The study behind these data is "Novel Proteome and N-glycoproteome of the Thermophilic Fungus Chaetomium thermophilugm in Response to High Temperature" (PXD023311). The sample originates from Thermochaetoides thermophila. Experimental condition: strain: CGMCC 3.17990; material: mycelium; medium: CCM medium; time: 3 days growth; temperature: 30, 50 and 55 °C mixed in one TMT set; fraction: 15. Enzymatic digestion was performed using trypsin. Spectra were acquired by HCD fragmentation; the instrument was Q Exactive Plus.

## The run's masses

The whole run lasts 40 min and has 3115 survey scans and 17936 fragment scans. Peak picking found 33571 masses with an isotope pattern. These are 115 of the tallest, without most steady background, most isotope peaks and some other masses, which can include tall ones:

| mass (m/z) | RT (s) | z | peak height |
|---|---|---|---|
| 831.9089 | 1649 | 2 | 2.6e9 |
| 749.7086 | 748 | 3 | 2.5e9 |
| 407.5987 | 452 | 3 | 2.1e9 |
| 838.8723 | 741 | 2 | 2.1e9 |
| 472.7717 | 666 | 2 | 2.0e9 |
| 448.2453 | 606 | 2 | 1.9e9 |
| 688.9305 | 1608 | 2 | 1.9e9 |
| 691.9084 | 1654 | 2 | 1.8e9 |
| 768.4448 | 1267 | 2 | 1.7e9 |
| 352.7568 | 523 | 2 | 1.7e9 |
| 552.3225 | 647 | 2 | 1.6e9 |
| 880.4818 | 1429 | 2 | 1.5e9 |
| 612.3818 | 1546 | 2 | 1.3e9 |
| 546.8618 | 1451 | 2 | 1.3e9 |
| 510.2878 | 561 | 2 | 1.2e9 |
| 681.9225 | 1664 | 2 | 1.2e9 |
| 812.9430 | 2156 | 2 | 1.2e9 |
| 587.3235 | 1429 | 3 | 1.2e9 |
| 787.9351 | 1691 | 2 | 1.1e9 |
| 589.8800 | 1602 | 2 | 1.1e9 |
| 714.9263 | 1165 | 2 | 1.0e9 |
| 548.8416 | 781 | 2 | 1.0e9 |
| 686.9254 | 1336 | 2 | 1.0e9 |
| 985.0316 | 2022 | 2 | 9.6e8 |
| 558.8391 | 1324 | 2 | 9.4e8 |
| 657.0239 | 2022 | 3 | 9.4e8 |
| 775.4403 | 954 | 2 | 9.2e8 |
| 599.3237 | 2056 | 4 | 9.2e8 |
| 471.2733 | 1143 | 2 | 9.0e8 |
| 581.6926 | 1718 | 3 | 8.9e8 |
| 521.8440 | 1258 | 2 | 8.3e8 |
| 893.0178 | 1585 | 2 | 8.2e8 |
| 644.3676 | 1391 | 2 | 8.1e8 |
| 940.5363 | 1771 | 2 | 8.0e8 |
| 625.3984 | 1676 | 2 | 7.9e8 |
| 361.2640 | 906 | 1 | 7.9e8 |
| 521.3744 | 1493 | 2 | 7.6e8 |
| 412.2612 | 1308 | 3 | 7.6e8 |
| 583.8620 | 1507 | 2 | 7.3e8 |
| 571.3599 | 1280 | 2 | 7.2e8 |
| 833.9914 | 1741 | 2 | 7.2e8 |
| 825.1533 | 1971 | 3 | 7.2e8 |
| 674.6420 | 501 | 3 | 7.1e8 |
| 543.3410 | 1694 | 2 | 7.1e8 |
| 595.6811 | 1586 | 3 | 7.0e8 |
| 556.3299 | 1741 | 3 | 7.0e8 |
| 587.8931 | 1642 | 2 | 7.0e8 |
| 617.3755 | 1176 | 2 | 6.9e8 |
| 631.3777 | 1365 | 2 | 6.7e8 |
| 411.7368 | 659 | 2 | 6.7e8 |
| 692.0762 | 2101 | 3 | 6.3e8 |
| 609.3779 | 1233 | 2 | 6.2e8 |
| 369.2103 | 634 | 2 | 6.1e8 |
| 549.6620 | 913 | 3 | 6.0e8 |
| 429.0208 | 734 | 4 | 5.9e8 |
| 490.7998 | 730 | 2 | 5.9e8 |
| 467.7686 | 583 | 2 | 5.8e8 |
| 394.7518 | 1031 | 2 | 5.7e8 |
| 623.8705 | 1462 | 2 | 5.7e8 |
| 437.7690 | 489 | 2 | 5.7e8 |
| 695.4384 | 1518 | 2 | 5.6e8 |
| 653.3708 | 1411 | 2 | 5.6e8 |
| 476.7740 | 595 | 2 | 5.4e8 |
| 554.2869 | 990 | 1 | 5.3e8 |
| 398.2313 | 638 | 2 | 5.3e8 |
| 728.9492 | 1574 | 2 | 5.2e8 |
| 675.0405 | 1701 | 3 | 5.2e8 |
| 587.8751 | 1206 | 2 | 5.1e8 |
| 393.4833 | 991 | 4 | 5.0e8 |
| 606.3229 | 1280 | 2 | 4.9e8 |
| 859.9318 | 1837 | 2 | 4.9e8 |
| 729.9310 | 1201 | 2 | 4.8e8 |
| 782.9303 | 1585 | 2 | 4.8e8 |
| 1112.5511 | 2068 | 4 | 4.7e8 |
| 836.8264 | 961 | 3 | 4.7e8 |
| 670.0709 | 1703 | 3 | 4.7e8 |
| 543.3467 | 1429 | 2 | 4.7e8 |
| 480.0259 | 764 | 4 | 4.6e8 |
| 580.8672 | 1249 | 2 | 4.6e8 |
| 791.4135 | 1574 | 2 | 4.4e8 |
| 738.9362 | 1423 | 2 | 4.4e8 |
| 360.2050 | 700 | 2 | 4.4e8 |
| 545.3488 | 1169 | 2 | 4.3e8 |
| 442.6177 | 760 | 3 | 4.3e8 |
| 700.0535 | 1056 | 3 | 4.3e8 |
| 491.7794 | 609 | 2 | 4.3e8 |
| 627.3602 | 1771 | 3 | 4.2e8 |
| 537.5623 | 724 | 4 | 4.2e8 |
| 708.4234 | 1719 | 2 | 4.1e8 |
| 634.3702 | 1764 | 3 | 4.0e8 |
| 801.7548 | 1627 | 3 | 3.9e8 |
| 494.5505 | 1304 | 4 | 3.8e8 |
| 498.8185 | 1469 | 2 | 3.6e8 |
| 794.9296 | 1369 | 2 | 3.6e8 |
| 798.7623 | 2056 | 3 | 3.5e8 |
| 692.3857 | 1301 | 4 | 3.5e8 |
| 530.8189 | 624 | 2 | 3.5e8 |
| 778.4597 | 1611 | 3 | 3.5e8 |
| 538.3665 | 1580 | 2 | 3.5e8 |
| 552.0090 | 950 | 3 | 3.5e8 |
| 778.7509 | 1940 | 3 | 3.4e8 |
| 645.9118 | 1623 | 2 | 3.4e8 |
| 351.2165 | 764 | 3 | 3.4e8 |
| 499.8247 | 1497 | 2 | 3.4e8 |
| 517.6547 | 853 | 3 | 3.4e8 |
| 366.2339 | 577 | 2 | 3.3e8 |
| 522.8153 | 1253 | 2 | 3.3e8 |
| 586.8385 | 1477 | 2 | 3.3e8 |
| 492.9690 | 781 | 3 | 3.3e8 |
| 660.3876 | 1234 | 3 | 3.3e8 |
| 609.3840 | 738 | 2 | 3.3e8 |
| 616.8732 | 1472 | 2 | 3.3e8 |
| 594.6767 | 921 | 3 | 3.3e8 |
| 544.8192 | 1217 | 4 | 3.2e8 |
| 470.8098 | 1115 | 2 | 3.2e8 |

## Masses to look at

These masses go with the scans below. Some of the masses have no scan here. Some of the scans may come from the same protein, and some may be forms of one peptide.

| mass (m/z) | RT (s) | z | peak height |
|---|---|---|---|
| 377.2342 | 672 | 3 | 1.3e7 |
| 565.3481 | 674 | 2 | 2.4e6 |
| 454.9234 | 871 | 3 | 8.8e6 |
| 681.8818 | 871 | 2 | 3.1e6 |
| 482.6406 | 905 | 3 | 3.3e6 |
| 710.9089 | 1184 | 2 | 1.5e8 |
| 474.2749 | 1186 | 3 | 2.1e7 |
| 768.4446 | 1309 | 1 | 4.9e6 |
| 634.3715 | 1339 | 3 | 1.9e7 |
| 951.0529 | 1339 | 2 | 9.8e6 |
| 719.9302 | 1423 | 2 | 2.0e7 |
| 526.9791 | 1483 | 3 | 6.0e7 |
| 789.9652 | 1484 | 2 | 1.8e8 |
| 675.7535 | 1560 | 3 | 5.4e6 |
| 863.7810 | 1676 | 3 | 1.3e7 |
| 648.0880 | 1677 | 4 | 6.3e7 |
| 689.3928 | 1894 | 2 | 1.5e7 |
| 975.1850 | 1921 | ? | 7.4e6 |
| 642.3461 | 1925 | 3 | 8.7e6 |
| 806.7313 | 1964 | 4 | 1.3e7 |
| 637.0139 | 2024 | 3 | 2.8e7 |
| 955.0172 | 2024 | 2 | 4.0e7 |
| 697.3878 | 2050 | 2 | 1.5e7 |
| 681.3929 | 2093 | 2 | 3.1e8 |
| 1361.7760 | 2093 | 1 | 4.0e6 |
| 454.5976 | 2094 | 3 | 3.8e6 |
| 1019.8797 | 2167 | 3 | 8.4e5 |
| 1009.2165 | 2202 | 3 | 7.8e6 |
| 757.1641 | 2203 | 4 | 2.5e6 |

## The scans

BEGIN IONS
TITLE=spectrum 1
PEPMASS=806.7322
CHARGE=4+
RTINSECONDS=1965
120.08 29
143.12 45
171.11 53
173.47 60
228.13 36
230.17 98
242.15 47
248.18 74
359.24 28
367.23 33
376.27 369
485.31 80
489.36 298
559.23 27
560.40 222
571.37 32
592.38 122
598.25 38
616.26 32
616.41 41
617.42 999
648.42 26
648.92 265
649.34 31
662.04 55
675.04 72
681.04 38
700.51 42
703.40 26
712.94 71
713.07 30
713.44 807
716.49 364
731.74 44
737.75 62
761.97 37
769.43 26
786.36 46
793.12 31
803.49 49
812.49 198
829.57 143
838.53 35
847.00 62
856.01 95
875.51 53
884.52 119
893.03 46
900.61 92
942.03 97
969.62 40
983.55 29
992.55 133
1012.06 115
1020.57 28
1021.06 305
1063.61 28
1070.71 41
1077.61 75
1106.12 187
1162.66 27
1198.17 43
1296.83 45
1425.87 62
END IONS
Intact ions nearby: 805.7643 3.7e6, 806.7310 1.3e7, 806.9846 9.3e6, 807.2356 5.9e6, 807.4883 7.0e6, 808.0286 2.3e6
Assignment: [TMT6plex]-IK[TMT6plex]PGDTLIEPTSGN[Deamidated]TGIGLALVGAIK[TMT6plex]
Estimated confidence: 98%
Other possibilities: none in contention
Peak identities:
ion	m/z
y4	617.42
b9++	713.44
y1	376.27
y5	716.49
b16++	1021.06
y2	489.36
b8++	648.92
y3	560.40
b11++	812.49
b18++	1106.12
y6	829.57
b15++	992.55
b7++	592.38
b13++	884.52
b16-H2O++	1012.06
cleaved tag	230.17
b14++	942.03
b12++	856.01
y7	900.61
b5++	485.31
b17++	1077.61
b12-H2O++	847.00
b9	1425.87
int GI	171.11
b13-H2O++	875.51
b11-H2O++	803.49
int GLA	242.15
b8	1296.83
int GI-CO	143.12
b20++	1198.17
b2	700.51
y9	1070.71
b5	969.62
b10++	761.97
int GIG	228.13
b15-H2O++	983.55
b19++	1162.66
int PTSGN[Deamidated]T	559.23

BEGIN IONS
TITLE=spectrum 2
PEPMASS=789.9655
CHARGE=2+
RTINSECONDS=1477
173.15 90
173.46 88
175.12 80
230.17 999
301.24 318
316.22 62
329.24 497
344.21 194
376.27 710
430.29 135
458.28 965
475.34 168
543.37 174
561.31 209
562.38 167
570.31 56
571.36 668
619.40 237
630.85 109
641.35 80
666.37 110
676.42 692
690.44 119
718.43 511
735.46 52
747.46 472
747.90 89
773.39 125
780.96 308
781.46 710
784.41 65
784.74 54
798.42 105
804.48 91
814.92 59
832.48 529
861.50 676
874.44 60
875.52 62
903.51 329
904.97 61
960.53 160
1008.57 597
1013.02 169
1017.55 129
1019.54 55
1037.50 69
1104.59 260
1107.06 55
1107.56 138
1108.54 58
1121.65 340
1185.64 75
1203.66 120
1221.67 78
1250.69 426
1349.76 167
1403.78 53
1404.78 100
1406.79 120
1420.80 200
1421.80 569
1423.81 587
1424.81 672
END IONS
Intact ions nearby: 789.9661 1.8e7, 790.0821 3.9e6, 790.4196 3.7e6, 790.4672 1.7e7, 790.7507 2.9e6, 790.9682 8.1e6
Assignment: [TMT6plex]-VELFNAGGSVK[TMT6plex]
Estimated confidence: 99%
Other possibilities: none in contention
Peak identities:
ion	m/z
cleaved tag	230.17
b2	458.28
y1	376.27
p-NH3++	781.46
y5	676.42
y7	861.50
b3	571.36
y8	1008.57
b5	832.48
b4	718.43
b1	329.24
y6	747.46
y10	1250.69
y9	1121.65
b6	903.51
a1	301.24
p-H2O++	780.96
b9	1104.59
y4	619.40
a3	543.37
y2	475.34
y3	562.38
b7	960.53
a2	430.29
b8	1017.55
b10	1203.66
a4	690.44
a5	804.48
b10-H2O	1185.64
a6	875.52

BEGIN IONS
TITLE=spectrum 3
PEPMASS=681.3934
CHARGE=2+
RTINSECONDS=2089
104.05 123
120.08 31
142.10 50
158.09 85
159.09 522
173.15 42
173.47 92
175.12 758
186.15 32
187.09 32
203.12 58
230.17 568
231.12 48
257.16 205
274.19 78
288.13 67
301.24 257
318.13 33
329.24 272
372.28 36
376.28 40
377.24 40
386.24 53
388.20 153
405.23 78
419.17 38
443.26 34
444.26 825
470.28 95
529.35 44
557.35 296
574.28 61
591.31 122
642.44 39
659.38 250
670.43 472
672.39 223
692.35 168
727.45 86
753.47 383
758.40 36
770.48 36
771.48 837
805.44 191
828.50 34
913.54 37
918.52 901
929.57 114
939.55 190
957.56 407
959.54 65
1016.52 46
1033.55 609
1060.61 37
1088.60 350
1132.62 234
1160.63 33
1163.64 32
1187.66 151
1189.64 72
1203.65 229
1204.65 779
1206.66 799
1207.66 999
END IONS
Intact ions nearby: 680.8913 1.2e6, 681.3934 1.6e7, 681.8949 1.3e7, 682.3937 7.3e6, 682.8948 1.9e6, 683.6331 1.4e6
Assignment: [TMT6plex]-VDLLTWMVR
Estimated confidence: 99%
Other possibilities: none in contention
Peak identities:
ion	m/z
y7	918.52
b5	771.48
b2	444.26
y1	175.12
y8	1033.55
cleaved tag	230.17
imm. W	159.09
b4	670.43
b6	957.56
b5-H2O	753.47
b7	1088.60
b3	557.35
b1	329.24
a1	301.24
p-H2O++	672.39
y2-NH3	257.16
y6	805.44
b6-H2O	939.55
y5	692.35
y3-NH3	388.20
b8	1187.66
imm. M	104.05
y4	591.31
a6	929.57
y1-NH3	158.09
y3	405.23
y2	274.19
int TW	288.13
y4-NH3	574.28
int MV-CO	203.12
int MV	231.12
y8-NH3	1016.52
a3	529.35
a4	642.44
int TWM	419.17
a7	1060.61
int WM	318.13

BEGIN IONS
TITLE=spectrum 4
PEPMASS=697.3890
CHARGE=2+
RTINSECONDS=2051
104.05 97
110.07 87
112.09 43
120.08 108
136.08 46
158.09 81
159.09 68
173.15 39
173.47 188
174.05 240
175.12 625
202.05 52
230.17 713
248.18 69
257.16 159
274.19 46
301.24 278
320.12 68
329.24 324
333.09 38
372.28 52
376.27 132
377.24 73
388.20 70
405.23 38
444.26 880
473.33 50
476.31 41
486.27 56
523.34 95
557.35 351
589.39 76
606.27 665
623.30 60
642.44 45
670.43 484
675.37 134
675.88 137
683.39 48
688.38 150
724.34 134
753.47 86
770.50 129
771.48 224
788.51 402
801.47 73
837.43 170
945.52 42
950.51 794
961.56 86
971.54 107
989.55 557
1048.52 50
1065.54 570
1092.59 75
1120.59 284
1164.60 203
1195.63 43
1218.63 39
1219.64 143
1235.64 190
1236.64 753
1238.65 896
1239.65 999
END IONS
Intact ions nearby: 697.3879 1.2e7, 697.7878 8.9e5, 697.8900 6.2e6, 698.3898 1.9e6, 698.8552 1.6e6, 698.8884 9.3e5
Against scan 3, this peptide measures about 31.99 Da heavier. Shared peaks include scan 3's b1, b2, b3, b4, b5, y1, y2 and y3. Moved by the same mass: scan 3's b6 to 989.55, b7 to 1120.59, y4 to 623.30, y5 to 724.34, y6 to 837.43.
Assignment: [TMT6plex]-VDLLTW[Dioxidation]MVR
Estimated confidence: 90%
Other possibilities: none in contention
Peak identities:
ion	m/z
b2	444.26
y7	950.51
cleaved tag	230.17
y4-NH3	606.27
y1	175.12
y8	1065.54
b6	989.55
b4	670.43
b3	557.35
b1	329.24
b7	1120.59
a1	301.24
b5	771.48
y6	837.43
y2-NH3	257.16
p-H2O++	688.38
y5	724.34
b6-H2O	971.54
imm. M	104.05
b5-H2O	753.47
a6	961.56
y1-NH3	158.09
a7	1092.59
y3-NH3	388.20
imm. W	159.09
int TW[Dioxidation]	320.12
y4	623.30
y8-NH3	1048.52
y2	274.19
a4	642.44
imm. R-NH3	112.09
y3	405.23

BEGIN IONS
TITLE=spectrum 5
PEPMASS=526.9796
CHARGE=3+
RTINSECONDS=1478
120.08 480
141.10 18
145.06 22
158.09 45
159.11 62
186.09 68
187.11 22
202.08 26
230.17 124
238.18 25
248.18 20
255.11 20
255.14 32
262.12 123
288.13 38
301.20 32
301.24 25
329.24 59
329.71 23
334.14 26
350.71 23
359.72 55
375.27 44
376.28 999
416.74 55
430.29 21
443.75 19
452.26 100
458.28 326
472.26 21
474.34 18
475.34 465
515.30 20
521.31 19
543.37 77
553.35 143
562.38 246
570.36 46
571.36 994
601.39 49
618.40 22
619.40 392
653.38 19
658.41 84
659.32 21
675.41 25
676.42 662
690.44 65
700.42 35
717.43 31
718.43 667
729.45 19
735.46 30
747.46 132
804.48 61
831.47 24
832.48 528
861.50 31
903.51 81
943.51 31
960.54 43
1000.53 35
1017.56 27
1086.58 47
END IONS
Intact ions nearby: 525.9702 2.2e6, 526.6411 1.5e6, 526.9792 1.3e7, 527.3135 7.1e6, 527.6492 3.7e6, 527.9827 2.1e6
Same neutral mass as scan 2, in a different charge state and at about the same time. Shared peaks include scan 2's b8, y1, y2, y3, y4, y5, y6 and y7.
Assignment: [TMT6plex]-VELFNAGGSVK[TMT6plex]
Estimated confidence: 99%
Other possibilities: none in contention
Peak identities:
ion	m/z
y1	376.28
b3	571.36
b4	718.43
y5	676.42
b5	832.48
imm. F	120.08
y2	475.34
y4	619.40
b2	458.28
y3	562.38
b3-H2O	553.35
y6	747.46
cleaved tag	230.17
int FN	262.12
y5-H2O	658.41
b6	903.51
a3	543.37
int NA	186.09
a4	690.44
int SV-CO	159.11
a5	804.48
b1	329.24
y4-H2O	601.39
b9-H2O	1086.58
int NA-CO	158.09
b7	960.54
b4-H2O	700.42
b8-NH3	1000.53
y4-H2O++	301.20
y7	861.50
b7-NH3	943.51
b8	1017.56
int GGS	202.08
a1	301.24
y2++	238.18
y5-H2O++	329.71
int GS	145.06
int SV	187.11
a2	430.29
y6-H2O	729.45
p-NH3+++	521.31

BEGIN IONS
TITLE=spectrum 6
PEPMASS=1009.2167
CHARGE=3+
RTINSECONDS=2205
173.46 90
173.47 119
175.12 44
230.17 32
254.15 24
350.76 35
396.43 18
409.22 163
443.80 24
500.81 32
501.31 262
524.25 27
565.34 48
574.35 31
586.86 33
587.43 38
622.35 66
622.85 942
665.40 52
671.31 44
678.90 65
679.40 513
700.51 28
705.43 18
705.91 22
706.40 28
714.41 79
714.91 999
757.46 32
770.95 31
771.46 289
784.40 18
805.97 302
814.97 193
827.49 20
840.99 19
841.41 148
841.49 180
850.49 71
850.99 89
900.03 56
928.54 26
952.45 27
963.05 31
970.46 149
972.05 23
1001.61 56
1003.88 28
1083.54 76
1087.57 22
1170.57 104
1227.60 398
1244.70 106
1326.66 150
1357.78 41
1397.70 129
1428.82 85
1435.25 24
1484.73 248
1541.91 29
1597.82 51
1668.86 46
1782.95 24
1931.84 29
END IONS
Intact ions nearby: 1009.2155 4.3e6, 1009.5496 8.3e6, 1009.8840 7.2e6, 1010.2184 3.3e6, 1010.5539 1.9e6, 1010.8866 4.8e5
Assignment: [TMT6plex]-K[TMT6plex]LWDQDIAISAVGSIEGLFDYAR
Estimated confidence: 99%
Other possibilities: none in contention
Peak identities:
ion	m/z
b8++	714.91
b6++	622.85
b7++	679.40
y11	1227.60
b10-H2O++	805.97
b9++	771.46
b4++	501.31
y14	1484.73
b10++	814.97
b11-H2O++	841.49
y3	409.22
y12	1326.66
y8	970.46
y7	841.41
y13	1397.70
b6	1244.70
y10	1170.57
b11++ M+1	850.99
b8	1428.82
y9	1083.54
b11++	850.49
b4	1001.61
b12++	900.03
y15	1597.82
b5++	565.34
y16	1668.86
y1	175.12
y5	671.31
b7	1357.78
b1	587.43
b2++	350.76
cleaved tag	230.17
b14-H2O++	963.05
b9	1541.91
b2	700.51
b8-NH3++	706.40
y4	524.25
y8-H2O	952.45
b13++	928.54
b3++	443.80
b14++	972.05
b8-H2O++	705.91
y6	784.40

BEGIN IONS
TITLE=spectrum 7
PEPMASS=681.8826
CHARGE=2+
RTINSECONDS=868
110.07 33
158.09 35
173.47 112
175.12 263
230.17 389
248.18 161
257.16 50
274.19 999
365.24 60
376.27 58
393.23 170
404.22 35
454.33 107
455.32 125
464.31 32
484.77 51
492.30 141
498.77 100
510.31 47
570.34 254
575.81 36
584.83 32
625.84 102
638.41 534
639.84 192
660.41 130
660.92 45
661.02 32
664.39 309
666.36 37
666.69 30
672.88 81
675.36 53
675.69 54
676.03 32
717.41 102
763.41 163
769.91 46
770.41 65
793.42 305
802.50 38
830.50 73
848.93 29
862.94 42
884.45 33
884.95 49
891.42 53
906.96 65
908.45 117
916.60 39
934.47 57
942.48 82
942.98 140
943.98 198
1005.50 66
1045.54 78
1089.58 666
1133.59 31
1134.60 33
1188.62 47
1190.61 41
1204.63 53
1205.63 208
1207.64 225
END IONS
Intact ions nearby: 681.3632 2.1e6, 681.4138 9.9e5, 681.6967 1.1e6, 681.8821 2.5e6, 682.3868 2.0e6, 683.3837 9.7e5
Assignment: K[TMT6plex]PDFIGSDVR
Estimated confidence: 90%
Other possibilities: none in contention
Peak identities:
ion	m/z
y2	274.19
b8	1089.58
cleaved tag	230.17
y7	793.42
y1	175.12
b3	570.34
b2	455.32
y8	908.45
b4	717.41
p-H2O++	672.88
b5	830.50
y9	1005.50
y8-NH3	891.42
y2-NH3	257.16
a5	802.50
y1-NH3	158.09

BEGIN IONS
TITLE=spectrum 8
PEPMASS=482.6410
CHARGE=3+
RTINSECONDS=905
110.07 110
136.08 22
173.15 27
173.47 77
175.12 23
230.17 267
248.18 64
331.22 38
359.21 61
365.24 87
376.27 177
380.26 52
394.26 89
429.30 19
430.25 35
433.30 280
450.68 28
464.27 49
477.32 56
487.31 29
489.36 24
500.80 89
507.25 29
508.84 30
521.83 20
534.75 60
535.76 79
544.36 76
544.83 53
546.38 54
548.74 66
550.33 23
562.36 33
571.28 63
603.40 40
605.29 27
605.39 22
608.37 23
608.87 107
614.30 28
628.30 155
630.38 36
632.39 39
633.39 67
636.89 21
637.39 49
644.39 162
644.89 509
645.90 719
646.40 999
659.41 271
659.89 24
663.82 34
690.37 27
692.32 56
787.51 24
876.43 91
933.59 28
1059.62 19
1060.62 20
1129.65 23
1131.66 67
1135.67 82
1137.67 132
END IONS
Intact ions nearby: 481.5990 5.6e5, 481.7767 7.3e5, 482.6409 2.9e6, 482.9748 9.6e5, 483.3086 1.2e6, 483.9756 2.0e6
Assignment: not identified

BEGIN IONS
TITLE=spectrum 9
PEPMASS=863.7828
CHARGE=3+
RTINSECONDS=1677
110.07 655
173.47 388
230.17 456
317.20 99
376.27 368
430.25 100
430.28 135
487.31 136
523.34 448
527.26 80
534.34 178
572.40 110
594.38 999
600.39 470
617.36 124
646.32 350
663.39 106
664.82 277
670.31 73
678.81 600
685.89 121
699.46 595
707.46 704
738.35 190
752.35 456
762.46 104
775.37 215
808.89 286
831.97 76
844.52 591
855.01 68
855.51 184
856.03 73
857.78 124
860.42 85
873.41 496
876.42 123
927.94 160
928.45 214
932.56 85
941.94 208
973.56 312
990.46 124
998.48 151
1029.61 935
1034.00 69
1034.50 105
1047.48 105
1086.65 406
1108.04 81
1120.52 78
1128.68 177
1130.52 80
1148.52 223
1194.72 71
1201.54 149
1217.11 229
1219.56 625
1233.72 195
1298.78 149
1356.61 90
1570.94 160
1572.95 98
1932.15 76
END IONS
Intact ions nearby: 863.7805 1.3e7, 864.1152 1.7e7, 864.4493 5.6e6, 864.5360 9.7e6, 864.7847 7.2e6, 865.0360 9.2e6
Assignment: [TMT6plex]-AETDETNGTAHFLEHLAFK[TMT6plex]
Estimated confidence: 99%
Other possibilities: none in contention
Peak identities:
ion	m/z
y3	594.38
y4	707.46
imm. H	110.07
b10	1219.56
b11++	678.81
y5	844.52
b14++	873.41
cleaved tag	230.17
b12++	752.35
y2	523.34
y7	1086.65
y1	376.27
b4	646.32
y6	973.56
b13++	808.89
b9	1148.52
b5	775.37
b15++	941.94
y8	1233.72
b16++	998.48
b10-H2O	1201.54
b7	990.46
y8++	617.36
p-H2O+++	857.78
b6	876.42
y9++	685.89
b17++ M+1	1034.50
b8	1047.48
b2	430.25
b11	1356.61
int HFLE	527.26
b9-H2O	1130.52
a9	1120.52
b11-NH3++	670.31
b17++	1034.00
Probable second peptide in the scan: [TMT6plex]-SIGIVPGLVEGTK[TMT6plex] (2+), giving b2 430.28, b3 487.31, y3 534.34, b4 600.39, y4 663.39, b5 699.46, y5 762.46, y7 932.56, y8 1029.61, y9 1128.68, b10 1194.72, y11 1298.78

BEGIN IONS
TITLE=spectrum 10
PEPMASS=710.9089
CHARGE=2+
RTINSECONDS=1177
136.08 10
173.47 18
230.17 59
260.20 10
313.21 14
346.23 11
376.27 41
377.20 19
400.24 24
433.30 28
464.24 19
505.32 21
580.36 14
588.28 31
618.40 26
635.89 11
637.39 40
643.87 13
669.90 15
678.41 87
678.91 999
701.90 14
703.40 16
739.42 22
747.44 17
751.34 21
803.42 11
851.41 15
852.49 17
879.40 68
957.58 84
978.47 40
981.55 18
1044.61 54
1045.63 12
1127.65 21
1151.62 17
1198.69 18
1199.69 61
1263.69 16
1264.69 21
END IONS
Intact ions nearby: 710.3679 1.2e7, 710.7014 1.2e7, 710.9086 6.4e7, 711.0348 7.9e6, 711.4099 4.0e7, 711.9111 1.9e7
Assignment: [TMT6plex]-M[Oxidation]SPLEIEK[TMT6plex]
Estimated confidence: 90%
Other possibilities: none in contention
Peak identities:
ion	m/z
p-CH4SO++	678.91
y6	957.58
cleaved tag	230.17
y7	1044.61
y1	376.27
y3	618.40
b2-CH4SO	400.24
b5-CH4SO	739.42
y2	505.32
b2	464.24
b1	377.20
b7-CH4SO	981.55
y4	747.44
p-H2O++	701.90
b5	803.42
Probable second peptide in the scan: [TMT6plex]-NEDYQVPTTSQGFGK[TMT6plex] (3+), giving y2 433.30, y3 580.36, b3 588.28, y4 637.39, b4 751.34, b5 879.40, b6 978.47, y9 1151.62

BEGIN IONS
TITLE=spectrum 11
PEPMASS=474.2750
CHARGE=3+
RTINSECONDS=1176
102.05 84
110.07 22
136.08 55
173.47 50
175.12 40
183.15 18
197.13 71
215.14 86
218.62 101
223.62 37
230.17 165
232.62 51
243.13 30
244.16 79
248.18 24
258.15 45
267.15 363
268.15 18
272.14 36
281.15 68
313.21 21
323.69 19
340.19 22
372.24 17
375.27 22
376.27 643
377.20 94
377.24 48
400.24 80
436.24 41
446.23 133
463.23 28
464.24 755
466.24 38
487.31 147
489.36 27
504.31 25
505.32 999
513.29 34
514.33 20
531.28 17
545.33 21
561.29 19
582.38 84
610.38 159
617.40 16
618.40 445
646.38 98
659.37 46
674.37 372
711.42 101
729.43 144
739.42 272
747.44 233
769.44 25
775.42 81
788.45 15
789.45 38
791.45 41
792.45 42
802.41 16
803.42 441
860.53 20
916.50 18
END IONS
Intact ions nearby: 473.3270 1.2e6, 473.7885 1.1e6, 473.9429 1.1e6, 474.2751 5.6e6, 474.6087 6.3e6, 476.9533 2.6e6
Same neutral mass as scan 10, at another charge and at about the same time. The peaks in common include that scan's b1, b2, b5, y1, y2, y3 and y4.
Assignment: [TMT6plex]-M[Oxidation]SPLEIEK[TMT6plex]
Estimated confidence: 99%
Other possibilities: none in contention
Peak identities:
ion	m/z
y2	505.32
b2	464.24
y1	376.27
y3	618.40
b5	803.42
b4	674.37
b5-CH4SO	739.42
y4	747.44
cleaved tag	230.17
b4-CH4SO	610.38
y2-H2O	487.31
y4-H2O	729.43
b2-H2O	446.23
a4	646.38
b1	377.20
int LE-CO	215.14
imm. E	102.05
a5	775.42
b2-CH4SO	400.24
y2-H2O++	244.16
a2	436.24
int LE	243.13
int PLE	340.19
y5	860.53
b3	561.29
b6	916.50

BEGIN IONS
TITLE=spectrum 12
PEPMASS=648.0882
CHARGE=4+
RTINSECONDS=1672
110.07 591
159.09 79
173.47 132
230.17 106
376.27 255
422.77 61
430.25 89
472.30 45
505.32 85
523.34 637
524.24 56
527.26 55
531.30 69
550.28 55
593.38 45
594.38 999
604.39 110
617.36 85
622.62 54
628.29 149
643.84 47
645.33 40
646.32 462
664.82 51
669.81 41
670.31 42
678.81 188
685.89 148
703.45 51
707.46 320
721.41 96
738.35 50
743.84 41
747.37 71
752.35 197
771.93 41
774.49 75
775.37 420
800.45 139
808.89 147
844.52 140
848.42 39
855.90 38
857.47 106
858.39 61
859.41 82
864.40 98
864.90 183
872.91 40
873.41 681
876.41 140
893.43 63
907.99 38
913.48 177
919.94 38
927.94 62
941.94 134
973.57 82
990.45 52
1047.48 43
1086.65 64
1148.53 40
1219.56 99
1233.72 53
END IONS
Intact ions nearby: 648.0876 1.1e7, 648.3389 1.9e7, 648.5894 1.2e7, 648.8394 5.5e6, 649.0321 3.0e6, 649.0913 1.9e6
The same neutral mass as scan 9, in a different charge state and at about the same time. Shared peaks include that scan's y3, y4, y5, y6, y7, y8, y8++ and y9++.
Assignment: [TMT6plex]-AETDETNGTAHFLEHLAFK[TMT6plex]
Estimated confidence: 99%
Other possibilities: none in contention
Peak identities:
ion	m/z
y3	594.38
b14++	873.41
y2	523.34
imm. H	110.07
b4	646.32
b5	775.37
y4	707.46
y1	376.27
b12++	752.35
b11++	678.81
b14-NH3++	864.90
b15+++	628.29
y9++	685.89
b13++	808.89
y5	844.52
b6	876.41
y12++	800.45
b15++	941.94
cleaved tag	230.17
y13++	857.47
b10	1219.56
b14-H2O++	864.40
y10++	721.41
b2	430.25
y8++	617.36
y6	973.57
a5	747.37
b3	531.30
y7	1086.65
y5++	422.77
int HFLE	527.26
y8	1233.72
b7	990.45
p-NH3++++	643.84
b8	1047.48
b11-NH3++	670.31
b12-NH3++	743.84
y11++	771.93
b11-H2O++	669.81
b9	1148.53
y14++	907.99

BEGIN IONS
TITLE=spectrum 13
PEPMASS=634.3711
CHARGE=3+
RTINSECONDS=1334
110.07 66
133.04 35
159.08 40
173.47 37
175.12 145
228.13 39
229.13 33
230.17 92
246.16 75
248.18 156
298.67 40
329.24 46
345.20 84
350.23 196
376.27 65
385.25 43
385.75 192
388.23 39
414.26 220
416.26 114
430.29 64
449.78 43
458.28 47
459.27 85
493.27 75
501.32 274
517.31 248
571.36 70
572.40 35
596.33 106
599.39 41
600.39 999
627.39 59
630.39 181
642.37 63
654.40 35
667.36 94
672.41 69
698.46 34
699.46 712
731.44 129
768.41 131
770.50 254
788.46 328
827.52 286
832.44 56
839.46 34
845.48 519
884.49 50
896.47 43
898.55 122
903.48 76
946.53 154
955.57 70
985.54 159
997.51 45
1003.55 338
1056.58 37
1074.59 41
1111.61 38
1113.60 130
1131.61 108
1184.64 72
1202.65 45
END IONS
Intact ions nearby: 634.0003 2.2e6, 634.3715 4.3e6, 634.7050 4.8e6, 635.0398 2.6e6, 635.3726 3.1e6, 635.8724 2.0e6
Assignment: [TMT6plex]-VTAVVAGAGTGGTITGIAR
Estimated confidence: 99%
Other possibilities: none in contention
Peak identities:
ion	m/z
b4	600.39
b5	699.46
y9	845.48
y11	1003.55
y8	788.46
b7	827.52
b3	501.32
b6	770.50
y5	517.31
y6	630.39
y11-H2O	985.54
y10	946.53
y1	175.12
y13-H2O	1113.60
y7	731.44
b8	898.55
y4	416.26
y13	1131.61
cleaved tag	230.17
y11-H2O++	493.27
y2	246.16
y14-H2O	1184.64
b9	955.57
b2	430.29
b1	329.24
y14	1202.65
y12	1074.59
int GT	159.08
int VAG	228.13
y12-H2O	1056.58
y2-NH3	229.13

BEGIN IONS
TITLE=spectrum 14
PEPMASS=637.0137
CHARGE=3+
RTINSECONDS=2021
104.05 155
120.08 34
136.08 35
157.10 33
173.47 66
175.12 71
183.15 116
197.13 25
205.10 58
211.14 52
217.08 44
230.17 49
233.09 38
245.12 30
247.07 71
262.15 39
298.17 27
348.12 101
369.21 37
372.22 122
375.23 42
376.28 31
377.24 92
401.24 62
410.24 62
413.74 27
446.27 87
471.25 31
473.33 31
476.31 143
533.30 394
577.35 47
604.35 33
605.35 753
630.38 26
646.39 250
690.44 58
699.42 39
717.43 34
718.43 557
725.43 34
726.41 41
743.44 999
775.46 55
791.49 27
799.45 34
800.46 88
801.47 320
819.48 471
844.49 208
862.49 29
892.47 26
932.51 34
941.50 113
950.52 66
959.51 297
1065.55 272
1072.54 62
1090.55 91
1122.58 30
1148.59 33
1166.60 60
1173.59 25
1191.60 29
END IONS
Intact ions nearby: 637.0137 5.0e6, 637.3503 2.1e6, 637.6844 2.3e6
Assignment: [TMT6plex]-FVEITMDTPLSALSR
Estimated confidence: 99%
Other possibilities: none in contention
Peak identities:
ion	m/z
y7	743.44
b3	605.35
b4	718.43
b5	819.48
y5	533.30
b5-H2O	801.47
y9	959.51
b7	1065.55
y6	646.39
y8	844.49
imm. M	104.05
b2	476.31
y7++	372.22
int PL-CO	183.15
y9-H2O	941.50
int TMD	348.12
b1	377.24
y10	1090.55
y4	446.27
y1	175.12
int MD	247.07
b6	950.52
y10-H2O	1072.54
b8	1166.60
int TM-CO	205.10
a4	690.44
int PL	211.14
cleaved tag	230.17
a3	577.35
int DT	217.08
y3	375.23
y7-NH3	726.41
y2	262.15
int TM	233.09
int PLSA	369.21
b6-H2O	932.51
y7-H2O	725.43
imm. F	120.08
b8-H2O	1148.59
y9-H2O++	471.25
y2-NH3	245.12
y11	1191.60
a5	791.49
y8-H2O++	413.74
int PLS	298.17
y11-H2O	1173.59

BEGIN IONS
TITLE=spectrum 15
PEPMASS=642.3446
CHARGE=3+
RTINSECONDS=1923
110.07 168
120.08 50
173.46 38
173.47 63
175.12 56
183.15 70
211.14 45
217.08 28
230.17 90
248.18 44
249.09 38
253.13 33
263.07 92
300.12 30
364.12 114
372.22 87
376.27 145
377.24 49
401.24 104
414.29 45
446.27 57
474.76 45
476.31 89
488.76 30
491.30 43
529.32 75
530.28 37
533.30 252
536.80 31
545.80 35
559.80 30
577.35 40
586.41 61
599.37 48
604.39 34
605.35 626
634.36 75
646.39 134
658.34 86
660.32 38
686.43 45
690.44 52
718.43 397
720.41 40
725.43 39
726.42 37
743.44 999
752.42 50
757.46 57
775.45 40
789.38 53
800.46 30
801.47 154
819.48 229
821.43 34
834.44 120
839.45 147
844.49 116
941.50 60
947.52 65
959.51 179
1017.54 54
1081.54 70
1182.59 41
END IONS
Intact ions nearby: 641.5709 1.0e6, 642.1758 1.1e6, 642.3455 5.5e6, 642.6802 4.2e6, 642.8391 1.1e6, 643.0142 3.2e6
Relative to scan 14, this peptide measures about 15.99 Da heavier. Recurring here: scan 14's y1, y4, y5, y6, y7, y7++, y8 and y9. Shifted by that mass: scan 14's b7 to 1081.54, b8 to 1182.59.
Assignment: [TMT6plex]-FVEITM[Oxidation]DTPLSALSR
Estimated confidence: 99%
Other possibilities: none in contention
Peak identities:
ion	m/z
y7	743.44
b3	605.35
b4	718.43
y5	533.30
b5	819.48
y9	959.51
b5-H2O	801.47
y6	646.39
y8	844.49
int TM[Oxidation]D	364.12
int M[Oxidation]D	263.07
cleaved tag	230.17
b2	476.31
y7++	372.22
b7	1081.54
int PL-CO	183.15
y9-H2O	941.50
y4	446.27
y1	175.12
b7-CH4SO	1017.54
a4	690.44
imm. F	120.08
b1	377.24
int PL	211.14
b8	1182.59
a3	577.35
y7-H2O	725.43
int TM[Oxidation]	249.09
y7-NH3	726.42
int DT	217.08

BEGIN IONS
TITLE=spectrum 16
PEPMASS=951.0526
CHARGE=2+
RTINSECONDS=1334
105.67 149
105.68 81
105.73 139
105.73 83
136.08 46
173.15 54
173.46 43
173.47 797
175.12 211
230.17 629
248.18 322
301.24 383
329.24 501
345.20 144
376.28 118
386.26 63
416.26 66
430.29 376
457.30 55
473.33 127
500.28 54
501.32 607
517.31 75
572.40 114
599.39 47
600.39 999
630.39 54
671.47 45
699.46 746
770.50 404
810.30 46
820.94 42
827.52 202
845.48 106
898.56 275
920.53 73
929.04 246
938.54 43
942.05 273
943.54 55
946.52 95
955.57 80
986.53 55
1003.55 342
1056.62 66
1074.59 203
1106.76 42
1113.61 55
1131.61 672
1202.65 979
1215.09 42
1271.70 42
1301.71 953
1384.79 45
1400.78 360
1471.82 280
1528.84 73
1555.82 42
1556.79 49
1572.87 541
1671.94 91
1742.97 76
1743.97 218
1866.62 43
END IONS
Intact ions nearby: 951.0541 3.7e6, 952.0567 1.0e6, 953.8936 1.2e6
Same neutral mass as scan 13, at another charge and at about the same time. Shared peaks include that scan's y5, y6, y9, y10, y11, y12, y13 and y14.
Assignment: [TMT6plex]-VTAVVAGAGTGGTITGIAR
Estimated confidence: 99%
Other possibilities: none in contention
Peak identities:
ion	m/z
b4	600.39
y14	1202.65
y15	1301.71
b5	699.46
y13	1131.61
cleaved tag	230.17
b3	501.32
y18	1572.87
b1	329.24
b6	770.50
a1	301.24
b2	430.29
y16	1400.78
y11	1003.55
y17	1471.82
b8	898.56
p-H2O++	942.05
y1	175.12
y12	1074.59
b7	827.52
a3	473.33
a4	572.40
y9	845.48
y10	946.52
b9	955.57
y5	517.31
y4	416.26
b10	1056.62
y11-NH3	986.53
y5-NH3	500.28
y6	630.39
a5	671.47
b14	1384.79
b13	1271.70

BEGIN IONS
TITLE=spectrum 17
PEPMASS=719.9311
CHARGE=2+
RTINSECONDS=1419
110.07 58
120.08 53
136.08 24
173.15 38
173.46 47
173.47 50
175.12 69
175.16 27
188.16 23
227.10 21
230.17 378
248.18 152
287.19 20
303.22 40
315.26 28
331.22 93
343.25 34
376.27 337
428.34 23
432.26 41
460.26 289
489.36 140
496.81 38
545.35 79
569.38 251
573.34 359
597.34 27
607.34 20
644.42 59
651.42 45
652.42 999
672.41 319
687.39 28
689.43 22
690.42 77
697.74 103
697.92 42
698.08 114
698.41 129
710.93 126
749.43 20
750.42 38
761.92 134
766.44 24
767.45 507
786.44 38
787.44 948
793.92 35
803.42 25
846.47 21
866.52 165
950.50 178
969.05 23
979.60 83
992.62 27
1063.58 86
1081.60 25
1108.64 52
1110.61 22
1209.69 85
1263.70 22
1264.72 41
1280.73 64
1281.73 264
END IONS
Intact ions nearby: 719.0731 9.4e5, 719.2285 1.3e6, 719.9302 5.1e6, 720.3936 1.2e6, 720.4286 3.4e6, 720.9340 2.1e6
Assignment: [TMT6plex]-TELVN[Deamidated]YIK[TMT6plex]
Estimated confidence: 99%
Other possibilities: none in contention
Peak identities:
ion	m/z
y3	652.42
b5	787.44
y4	767.45
cleaved tag	230.17
b3	573.34
y1	376.27
b4	672.41
b2	460.26
b6	950.50
y5	866.52
y2	489.36
p-H2O++	710.93
b1	331.22
b7	1063.58
y6	979.60
a3	545.35
a4	644.42
y7	1108.64
a2	432.26
a1	303.22
y4-NH3	750.42
imm. Y	136.08
y4-H2O	749.43

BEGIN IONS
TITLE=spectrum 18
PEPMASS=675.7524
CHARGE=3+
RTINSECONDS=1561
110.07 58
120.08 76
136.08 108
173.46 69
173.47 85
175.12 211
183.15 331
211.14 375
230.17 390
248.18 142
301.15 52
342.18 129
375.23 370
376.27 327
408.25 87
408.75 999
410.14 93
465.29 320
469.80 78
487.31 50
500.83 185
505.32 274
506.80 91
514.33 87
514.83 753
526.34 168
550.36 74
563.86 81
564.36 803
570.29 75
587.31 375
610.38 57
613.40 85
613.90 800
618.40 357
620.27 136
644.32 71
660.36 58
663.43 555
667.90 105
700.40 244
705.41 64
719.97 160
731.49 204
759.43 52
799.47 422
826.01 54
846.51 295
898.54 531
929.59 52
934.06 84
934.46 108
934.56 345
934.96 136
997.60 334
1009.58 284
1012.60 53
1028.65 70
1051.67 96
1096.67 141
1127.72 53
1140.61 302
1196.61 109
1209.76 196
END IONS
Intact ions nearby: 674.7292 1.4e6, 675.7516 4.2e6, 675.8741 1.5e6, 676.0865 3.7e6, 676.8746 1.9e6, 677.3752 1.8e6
Assignment: [TMT6plex]-K[TMT6plex]GD[Carbamidomethyl]IVVVVLPDSIR
Estimated confidence: 75%
Other possibilities: none in contention
Peak identities:
ion	m/z
b3++	408.75
b6++	564.36
b7++	613.90
b5++	514.83
b8++	663.43
y8	898.54
y7	799.47
cleaved tag	230.17
int LP	211.14
y5	587.31
y3	375.23
y9	997.60
int LP-CO	183.15
b4++	465.29
y6	700.40
y1	175.12
y11	1209.76
b9++	719.97
y10	1096.67
y5-NH3	570.29
b5	1028.65
b11++	826.01
b6	1127.72
b4	929.59

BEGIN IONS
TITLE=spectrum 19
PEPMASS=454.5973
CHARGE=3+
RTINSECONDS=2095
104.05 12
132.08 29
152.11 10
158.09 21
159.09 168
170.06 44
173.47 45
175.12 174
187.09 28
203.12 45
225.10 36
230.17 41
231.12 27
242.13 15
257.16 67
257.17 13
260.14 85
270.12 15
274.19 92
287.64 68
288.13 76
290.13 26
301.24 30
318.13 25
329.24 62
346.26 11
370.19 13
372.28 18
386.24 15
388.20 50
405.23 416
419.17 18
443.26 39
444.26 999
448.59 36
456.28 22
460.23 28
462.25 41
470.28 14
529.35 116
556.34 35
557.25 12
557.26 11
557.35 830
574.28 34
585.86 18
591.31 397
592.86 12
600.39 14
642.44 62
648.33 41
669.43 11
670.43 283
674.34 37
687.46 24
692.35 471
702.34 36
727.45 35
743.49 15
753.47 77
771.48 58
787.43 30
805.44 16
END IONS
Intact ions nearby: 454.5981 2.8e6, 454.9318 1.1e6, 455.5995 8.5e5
The same neutral mass as scan 3, at another charge and at about the same time. Shared peaks include that scan's b4, b5, y1, y2, y3, y4, y5 and y6.
Assignment: [TMT6plex]-VDLLTWMVR
Estimated confidence: 99%
Other possibilities: none in contention
Peak identities:
ion	m/z
b2	444.26
b3	557.35
y5	692.35
y3	405.23
y4	591.31
b4	670.43
y1	175.12
imm. W	159.09
a3	529.35
y2	274.19
int TW-CO	260.14
b5-H2O	753.47
int TW	288.13
y4-NH3++	287.64
y2-NH3	257.16
a4	642.44
b1	329.24
b5	771.48
y3-NH3	388.20
int MV-CO	203.12
cleaved tag	230.17
y5-H2O	674.34
p-H2O+++	448.59
y4-NH3	574.28
y6-H2O	787.43
a1	301.24
int MV	231.12
int WM-CO	290.13
int WM	318.13
y1-NH3	158.09
int TWM	419.17
y6	805.44
a5	743.49
int TW-H2O	270.12
imm. M	104.05

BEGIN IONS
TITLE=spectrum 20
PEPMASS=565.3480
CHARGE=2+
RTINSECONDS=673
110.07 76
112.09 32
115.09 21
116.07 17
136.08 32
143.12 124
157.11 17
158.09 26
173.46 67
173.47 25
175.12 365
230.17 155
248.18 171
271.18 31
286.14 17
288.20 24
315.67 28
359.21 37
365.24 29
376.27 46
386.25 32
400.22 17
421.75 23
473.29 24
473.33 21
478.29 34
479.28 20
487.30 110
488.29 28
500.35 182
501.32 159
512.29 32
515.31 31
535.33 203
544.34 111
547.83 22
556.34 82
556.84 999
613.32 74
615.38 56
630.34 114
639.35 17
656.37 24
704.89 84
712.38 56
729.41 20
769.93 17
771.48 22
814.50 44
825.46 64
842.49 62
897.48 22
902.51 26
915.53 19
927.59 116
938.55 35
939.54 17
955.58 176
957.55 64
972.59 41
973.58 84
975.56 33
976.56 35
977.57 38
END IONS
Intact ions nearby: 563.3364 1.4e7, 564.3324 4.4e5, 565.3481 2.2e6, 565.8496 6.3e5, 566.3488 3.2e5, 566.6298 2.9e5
Assignment: [TMT6plex]-ERDVILR
Estimated confidence: 99%
Other possibilities: none in contention
Peak identities:
ion	m/z
p-NH3++	556.84
y1	175.12
y4	500.35
b6	955.58
cleaved tag	230.17
a6	927.59
b3	630.34
p-H2O++	556.34
b3-NH3	613.32
b5-NH3	825.46
b5	842.49
y5	615.38
b4-NH3	712.38
a5	814.50
b1	359.21
b6-NH3	938.55
b6++	478.29
y6++	386.25
imm. R-NH3	112.09
y2-NH3	271.18
b2	515.31
y1-NH3	158.09
y2	288.20
b5++	421.75
y6	771.48
b4	729.41
y1-H2O	157.11

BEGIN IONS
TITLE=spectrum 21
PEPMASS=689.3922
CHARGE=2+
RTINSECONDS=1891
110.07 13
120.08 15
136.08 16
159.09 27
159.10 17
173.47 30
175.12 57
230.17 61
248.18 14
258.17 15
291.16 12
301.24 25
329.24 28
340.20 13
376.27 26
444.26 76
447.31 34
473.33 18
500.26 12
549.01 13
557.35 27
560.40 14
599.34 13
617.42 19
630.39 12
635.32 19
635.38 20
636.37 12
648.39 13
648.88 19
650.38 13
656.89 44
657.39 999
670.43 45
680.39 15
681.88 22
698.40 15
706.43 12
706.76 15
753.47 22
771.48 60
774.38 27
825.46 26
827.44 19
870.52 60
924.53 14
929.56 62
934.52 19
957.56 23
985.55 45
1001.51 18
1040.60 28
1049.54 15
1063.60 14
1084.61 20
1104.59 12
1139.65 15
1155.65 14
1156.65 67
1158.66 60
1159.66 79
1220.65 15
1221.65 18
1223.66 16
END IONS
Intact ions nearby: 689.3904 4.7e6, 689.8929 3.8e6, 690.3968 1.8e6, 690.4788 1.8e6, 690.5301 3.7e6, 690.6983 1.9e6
Against scan 3, this peptide measures about 16.00 Da heavier. Shared peaks include that scan's b1, b2, b3, b4, b5, b6 and y1. Shifted by that mass: that scan's b7 to 1104.59, y7 to 934.52, y8 to 1049.54.
Assignment: [TMT6plex]-VDLLTWM[Oxidation]VR
Estimated confidence: 99%
Other possibilities: none in contention
Peak identities:
ion	m/z
p-CH4SO++	657.39
b2	444.26
a6	929.56
cleaved tag	230.17
b5	771.48
y7-CH4SO	870.52
y1	175.12
y8-CH4SO	985.55
b4	670.43
b1	329.24
b7-CH4SO	1040.60
imm. W	159.09
b3	557.35
a1	301.24
b6	957.56
b5-H2O	753.47
y7	934.52
p-H2O++	680.39
y8	1049.54
b7	1104.59
Probable second peptide in the scan: [TMT6plex]-GNPTVEVDVVTELGLHR (3+), giving b4 599.34, b5 698.40, y7 825.46, b6 827.44, y8 924.53

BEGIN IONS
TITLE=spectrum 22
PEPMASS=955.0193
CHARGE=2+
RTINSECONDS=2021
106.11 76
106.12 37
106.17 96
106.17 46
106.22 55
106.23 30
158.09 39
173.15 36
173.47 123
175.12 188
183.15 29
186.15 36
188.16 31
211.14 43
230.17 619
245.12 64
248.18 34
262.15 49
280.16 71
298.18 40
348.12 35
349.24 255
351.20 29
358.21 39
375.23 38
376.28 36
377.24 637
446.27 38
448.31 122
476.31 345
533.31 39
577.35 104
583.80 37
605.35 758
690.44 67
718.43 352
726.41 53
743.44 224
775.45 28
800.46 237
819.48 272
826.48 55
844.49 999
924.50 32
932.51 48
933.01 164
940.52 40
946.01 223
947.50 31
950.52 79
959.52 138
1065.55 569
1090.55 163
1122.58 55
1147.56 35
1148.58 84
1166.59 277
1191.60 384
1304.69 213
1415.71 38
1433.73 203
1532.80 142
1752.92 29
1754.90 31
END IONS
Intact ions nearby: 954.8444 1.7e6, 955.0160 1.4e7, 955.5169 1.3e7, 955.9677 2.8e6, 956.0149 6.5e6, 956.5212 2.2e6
Same neutral mass as scan 14, in a different charge state and at about the same time. Recurring here: that scan's y3, y4, y5, y7, y8, y9, y10 and y11.
Assignment: [TMT6plex]-FVEITMDTPLSALSR
Estimated confidence: 99%
Other possibilities: none in contention
Peak identities:
ion	m/z
y8	844.49
b3	605.35
b1	377.24
cleaved tag	230.17
b7	1065.55
y11	1191.60
b4	718.43
b2	476.31
b8	1166.59
b5	819.48
a1	349.24
y7	743.44
p-H2O++	946.01
y12	1304.69
y13	1433.73
y1	175.12
y10	1090.55
y14	1532.80
y9	959.52
a2	448.31
a3	577.35
b8-H2O	1148.58
b6	950.52
int PLS-H2O	280.16
a4	690.44
y2-NH3	245.12
y8-H2O	826.48
y7-NH3	726.41
y2	262.15
b6-H2O	932.51
int PL	211.14
int PLS	298.18
y5	533.31
y3-NH3	358.21
y1-NH3	158.09
y3	375.23
y4	446.27
y13-H2O	1415.71
int TMD	348.12
int PL-CO	183.15

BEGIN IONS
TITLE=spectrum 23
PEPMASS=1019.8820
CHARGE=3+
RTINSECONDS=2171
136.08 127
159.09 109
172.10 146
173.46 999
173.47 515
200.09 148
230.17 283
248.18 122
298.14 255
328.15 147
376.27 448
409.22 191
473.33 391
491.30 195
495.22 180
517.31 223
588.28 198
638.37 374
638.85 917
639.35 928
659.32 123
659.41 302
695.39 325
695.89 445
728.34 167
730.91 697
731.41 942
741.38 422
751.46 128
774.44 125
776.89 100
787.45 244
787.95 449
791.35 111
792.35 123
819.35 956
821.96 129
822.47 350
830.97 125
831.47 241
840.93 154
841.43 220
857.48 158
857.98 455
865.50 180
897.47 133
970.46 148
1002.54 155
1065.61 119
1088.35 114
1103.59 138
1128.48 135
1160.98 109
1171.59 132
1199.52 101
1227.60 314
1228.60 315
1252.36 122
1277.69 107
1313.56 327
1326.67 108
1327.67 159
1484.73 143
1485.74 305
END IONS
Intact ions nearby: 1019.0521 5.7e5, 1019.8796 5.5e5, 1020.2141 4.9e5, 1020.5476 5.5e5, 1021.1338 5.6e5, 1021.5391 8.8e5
Against scan 6, this peptide measures about 32.00 Da heavier. Shared peaks include scan 6's y3, y7, y8, y11, y12 and y14. Shifted by that mass, divided by the ion's charge: scan 6's b4++ to 517.31, b6++ to 638.85, b7++ to 695.39, b8++ to 730.91, b9++ to 787.45.
Assignment: [TMT6plex]-K[TMT6plex]LW[Dioxidation]DQDIAISAVGSIEGLFDYAR
Estimated confidence: 85%
Other possibilities: none in contention
Peak identities:
ion	m/z
b8++ M+1	731.41
b6++ M+1	639.35
b6++	638.85
b8++	730.91
b11-NH3++	857.98
b9++ M+1	787.95
b7++ M+1	695.89
b7++	695.39
y11 M+1	1228.60
y11	1227.60
cleaved tag	230.17
b9++	787.45
b10++ M+1	831.47
b4++	517.31
y7	841.43
y3	409.22
y12 M+1	1327.67
b11-H2O++	857.48
y8	970.46
y14	1484.73
b10-H2O++	821.96
imm. Y	136.08
b10++	830.97
imm. W	159.09
y12	1326.67

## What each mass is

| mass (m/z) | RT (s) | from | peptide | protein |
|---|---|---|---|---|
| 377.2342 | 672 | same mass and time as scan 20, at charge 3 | [TMT6plex]-ERDVILR | mitochondrial processing peptidase (G0SBW8) |
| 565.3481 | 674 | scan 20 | [TMT6plex]-ERDVILR | mitochondrial processing peptidase (G0SBW8) |
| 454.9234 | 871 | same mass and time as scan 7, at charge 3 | K[TMT6plex]PDFIGSDVR | mitochondrial processing peptidase (G0SBW8) |
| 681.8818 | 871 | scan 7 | K[TMT6plex]PDFIGSDVR | mitochondrial processing peptidase (G0SBW8) |
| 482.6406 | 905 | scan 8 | no label | - |
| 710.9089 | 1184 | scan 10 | [TMT6plex]-M[Oxidation]SPLEIEK[TMT6plex] | mitochondrial processing peptidase (G0SBW8) |
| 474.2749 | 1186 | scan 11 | [TMT6plex]-M[Oxidation]SPLEIEK[TMT6plex] | mitochondrial processing peptidase (G0SBW8) |
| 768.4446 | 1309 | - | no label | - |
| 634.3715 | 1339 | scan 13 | [TMT6plex]-VTAVVAGAGTGGTITGIAR | Cystathionine beta-synthase (G0S402) |
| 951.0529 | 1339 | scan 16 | [TMT6plex]-VTAVVAGAGTGGTITGIAR | Cystathionine beta-synthase (G0S402) |
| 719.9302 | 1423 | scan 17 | [TMT6plex]-TELVN[Deamidated]YIK[TMT6plex] | mitochondrial processing peptidase (G0SBW8) |
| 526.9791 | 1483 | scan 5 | [TMT6plex]-VELFNAGGSVK[TMT6plex] | Cystathionine beta-synthase (G0S402) |
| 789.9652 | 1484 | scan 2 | [TMT6plex]-VELFNAGGSVK[TMT6plex] | Cystathionine beta-synthase (G0S402) |
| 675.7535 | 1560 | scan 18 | [TMT6plex]-K[TMT6plex]GD[Carbamidomethyl]IVVVVLPDSIR (uncertain) | Cystathionine beta-synthase (G0S402), if the peptide is right |
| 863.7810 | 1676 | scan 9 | [TMT6plex]-AETDETNGTAHFLEHLAFK[TMT6plex] | mitochondrial processing peptidase (G0SBW8) |
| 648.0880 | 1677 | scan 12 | [TMT6plex]-AETDETNGTAHFLEHLAFK[TMT6plex] | mitochondrial processing peptidase (G0SBW8) |
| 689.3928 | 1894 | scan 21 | [TMT6plex]-VDLLTWM[Oxidation]VR | Cystathionine beta-synthase (G0S402) |
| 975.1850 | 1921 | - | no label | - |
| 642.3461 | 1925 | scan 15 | [TMT6plex]-FVEITM[Oxidation]DTPLSALSR | Cystathionine beta-synthase (G0S402) |
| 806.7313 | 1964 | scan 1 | [TMT6plex]-IK[TMT6plex]PGDTLIEPTSGN[Deamidated]TGIGLALVGAIK[TMT6plex] | Cystathionine beta-synthase (G0S402) |
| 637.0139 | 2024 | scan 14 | [TMT6plex]-FVEITMDTPLSALSR | Cystathionine beta-synthase (G0S402) |
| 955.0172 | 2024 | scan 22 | [TMT6plex]-FVEITMDTPLSALSR | Cystathionine beta-synthase (G0S402) |
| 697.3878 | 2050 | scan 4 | [TMT6plex]-VDLLTW[Dioxidation]MVR | Cystathionine beta-synthase (G0S402) |
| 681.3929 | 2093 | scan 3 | [TMT6plex]-VDLLTWMVR | Cystathionine beta-synthase (G0S402) |
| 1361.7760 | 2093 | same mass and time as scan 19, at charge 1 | [TMT6plex]-VDLLTWMVR | Cystathionine beta-synthase (G0S402) |
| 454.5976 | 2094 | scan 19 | [TMT6plex]-VDLLTWMVR | Cystathionine beta-synthase (G0S402) |
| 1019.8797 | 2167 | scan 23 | [TMT6plex]-K[TMT6plex]LW[Dioxidation]DQDIAISAVGSIEGLFDYAR | mitochondrial processing peptidase (G0SBW8) |
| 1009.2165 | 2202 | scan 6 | [TMT6plex]-K[TMT6plex]LWDQDIAISAVGSIEGLFDYAR | mitochondrial processing peptidase (G0SBW8) |
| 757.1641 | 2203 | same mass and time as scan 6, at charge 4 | [TMT6plex]-K[TMT6plex]LWDQDIAISAVGSIEGLFDYAR | mitochondrial processing peptidase (G0SBW8) |

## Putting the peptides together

- Scans 1, 2, 3, 4, 5, 13, 14, 15, 16, 19, 21 and 22: 5 peptides of Cystathionine beta-synthase (CTHT_0022050, G0S402, Chaetomium thermophilum). These scans cover residues 54-64, 81-106, 193-211, 477-491 and 520-528 of its 532 residues. Scan 18 may belong here too.
- Scans 6, 7, 9, 10, 11, 12, 17, 20 and 23: 6 peptides of mitochondrial processing peptidase (CTHT_0055060, G0SBW8, Chaetomium thermophilum). These scans cover residues 112-130, 195-201, 245-252, 300-309, 458-465 and 482-504 of its 513 residues.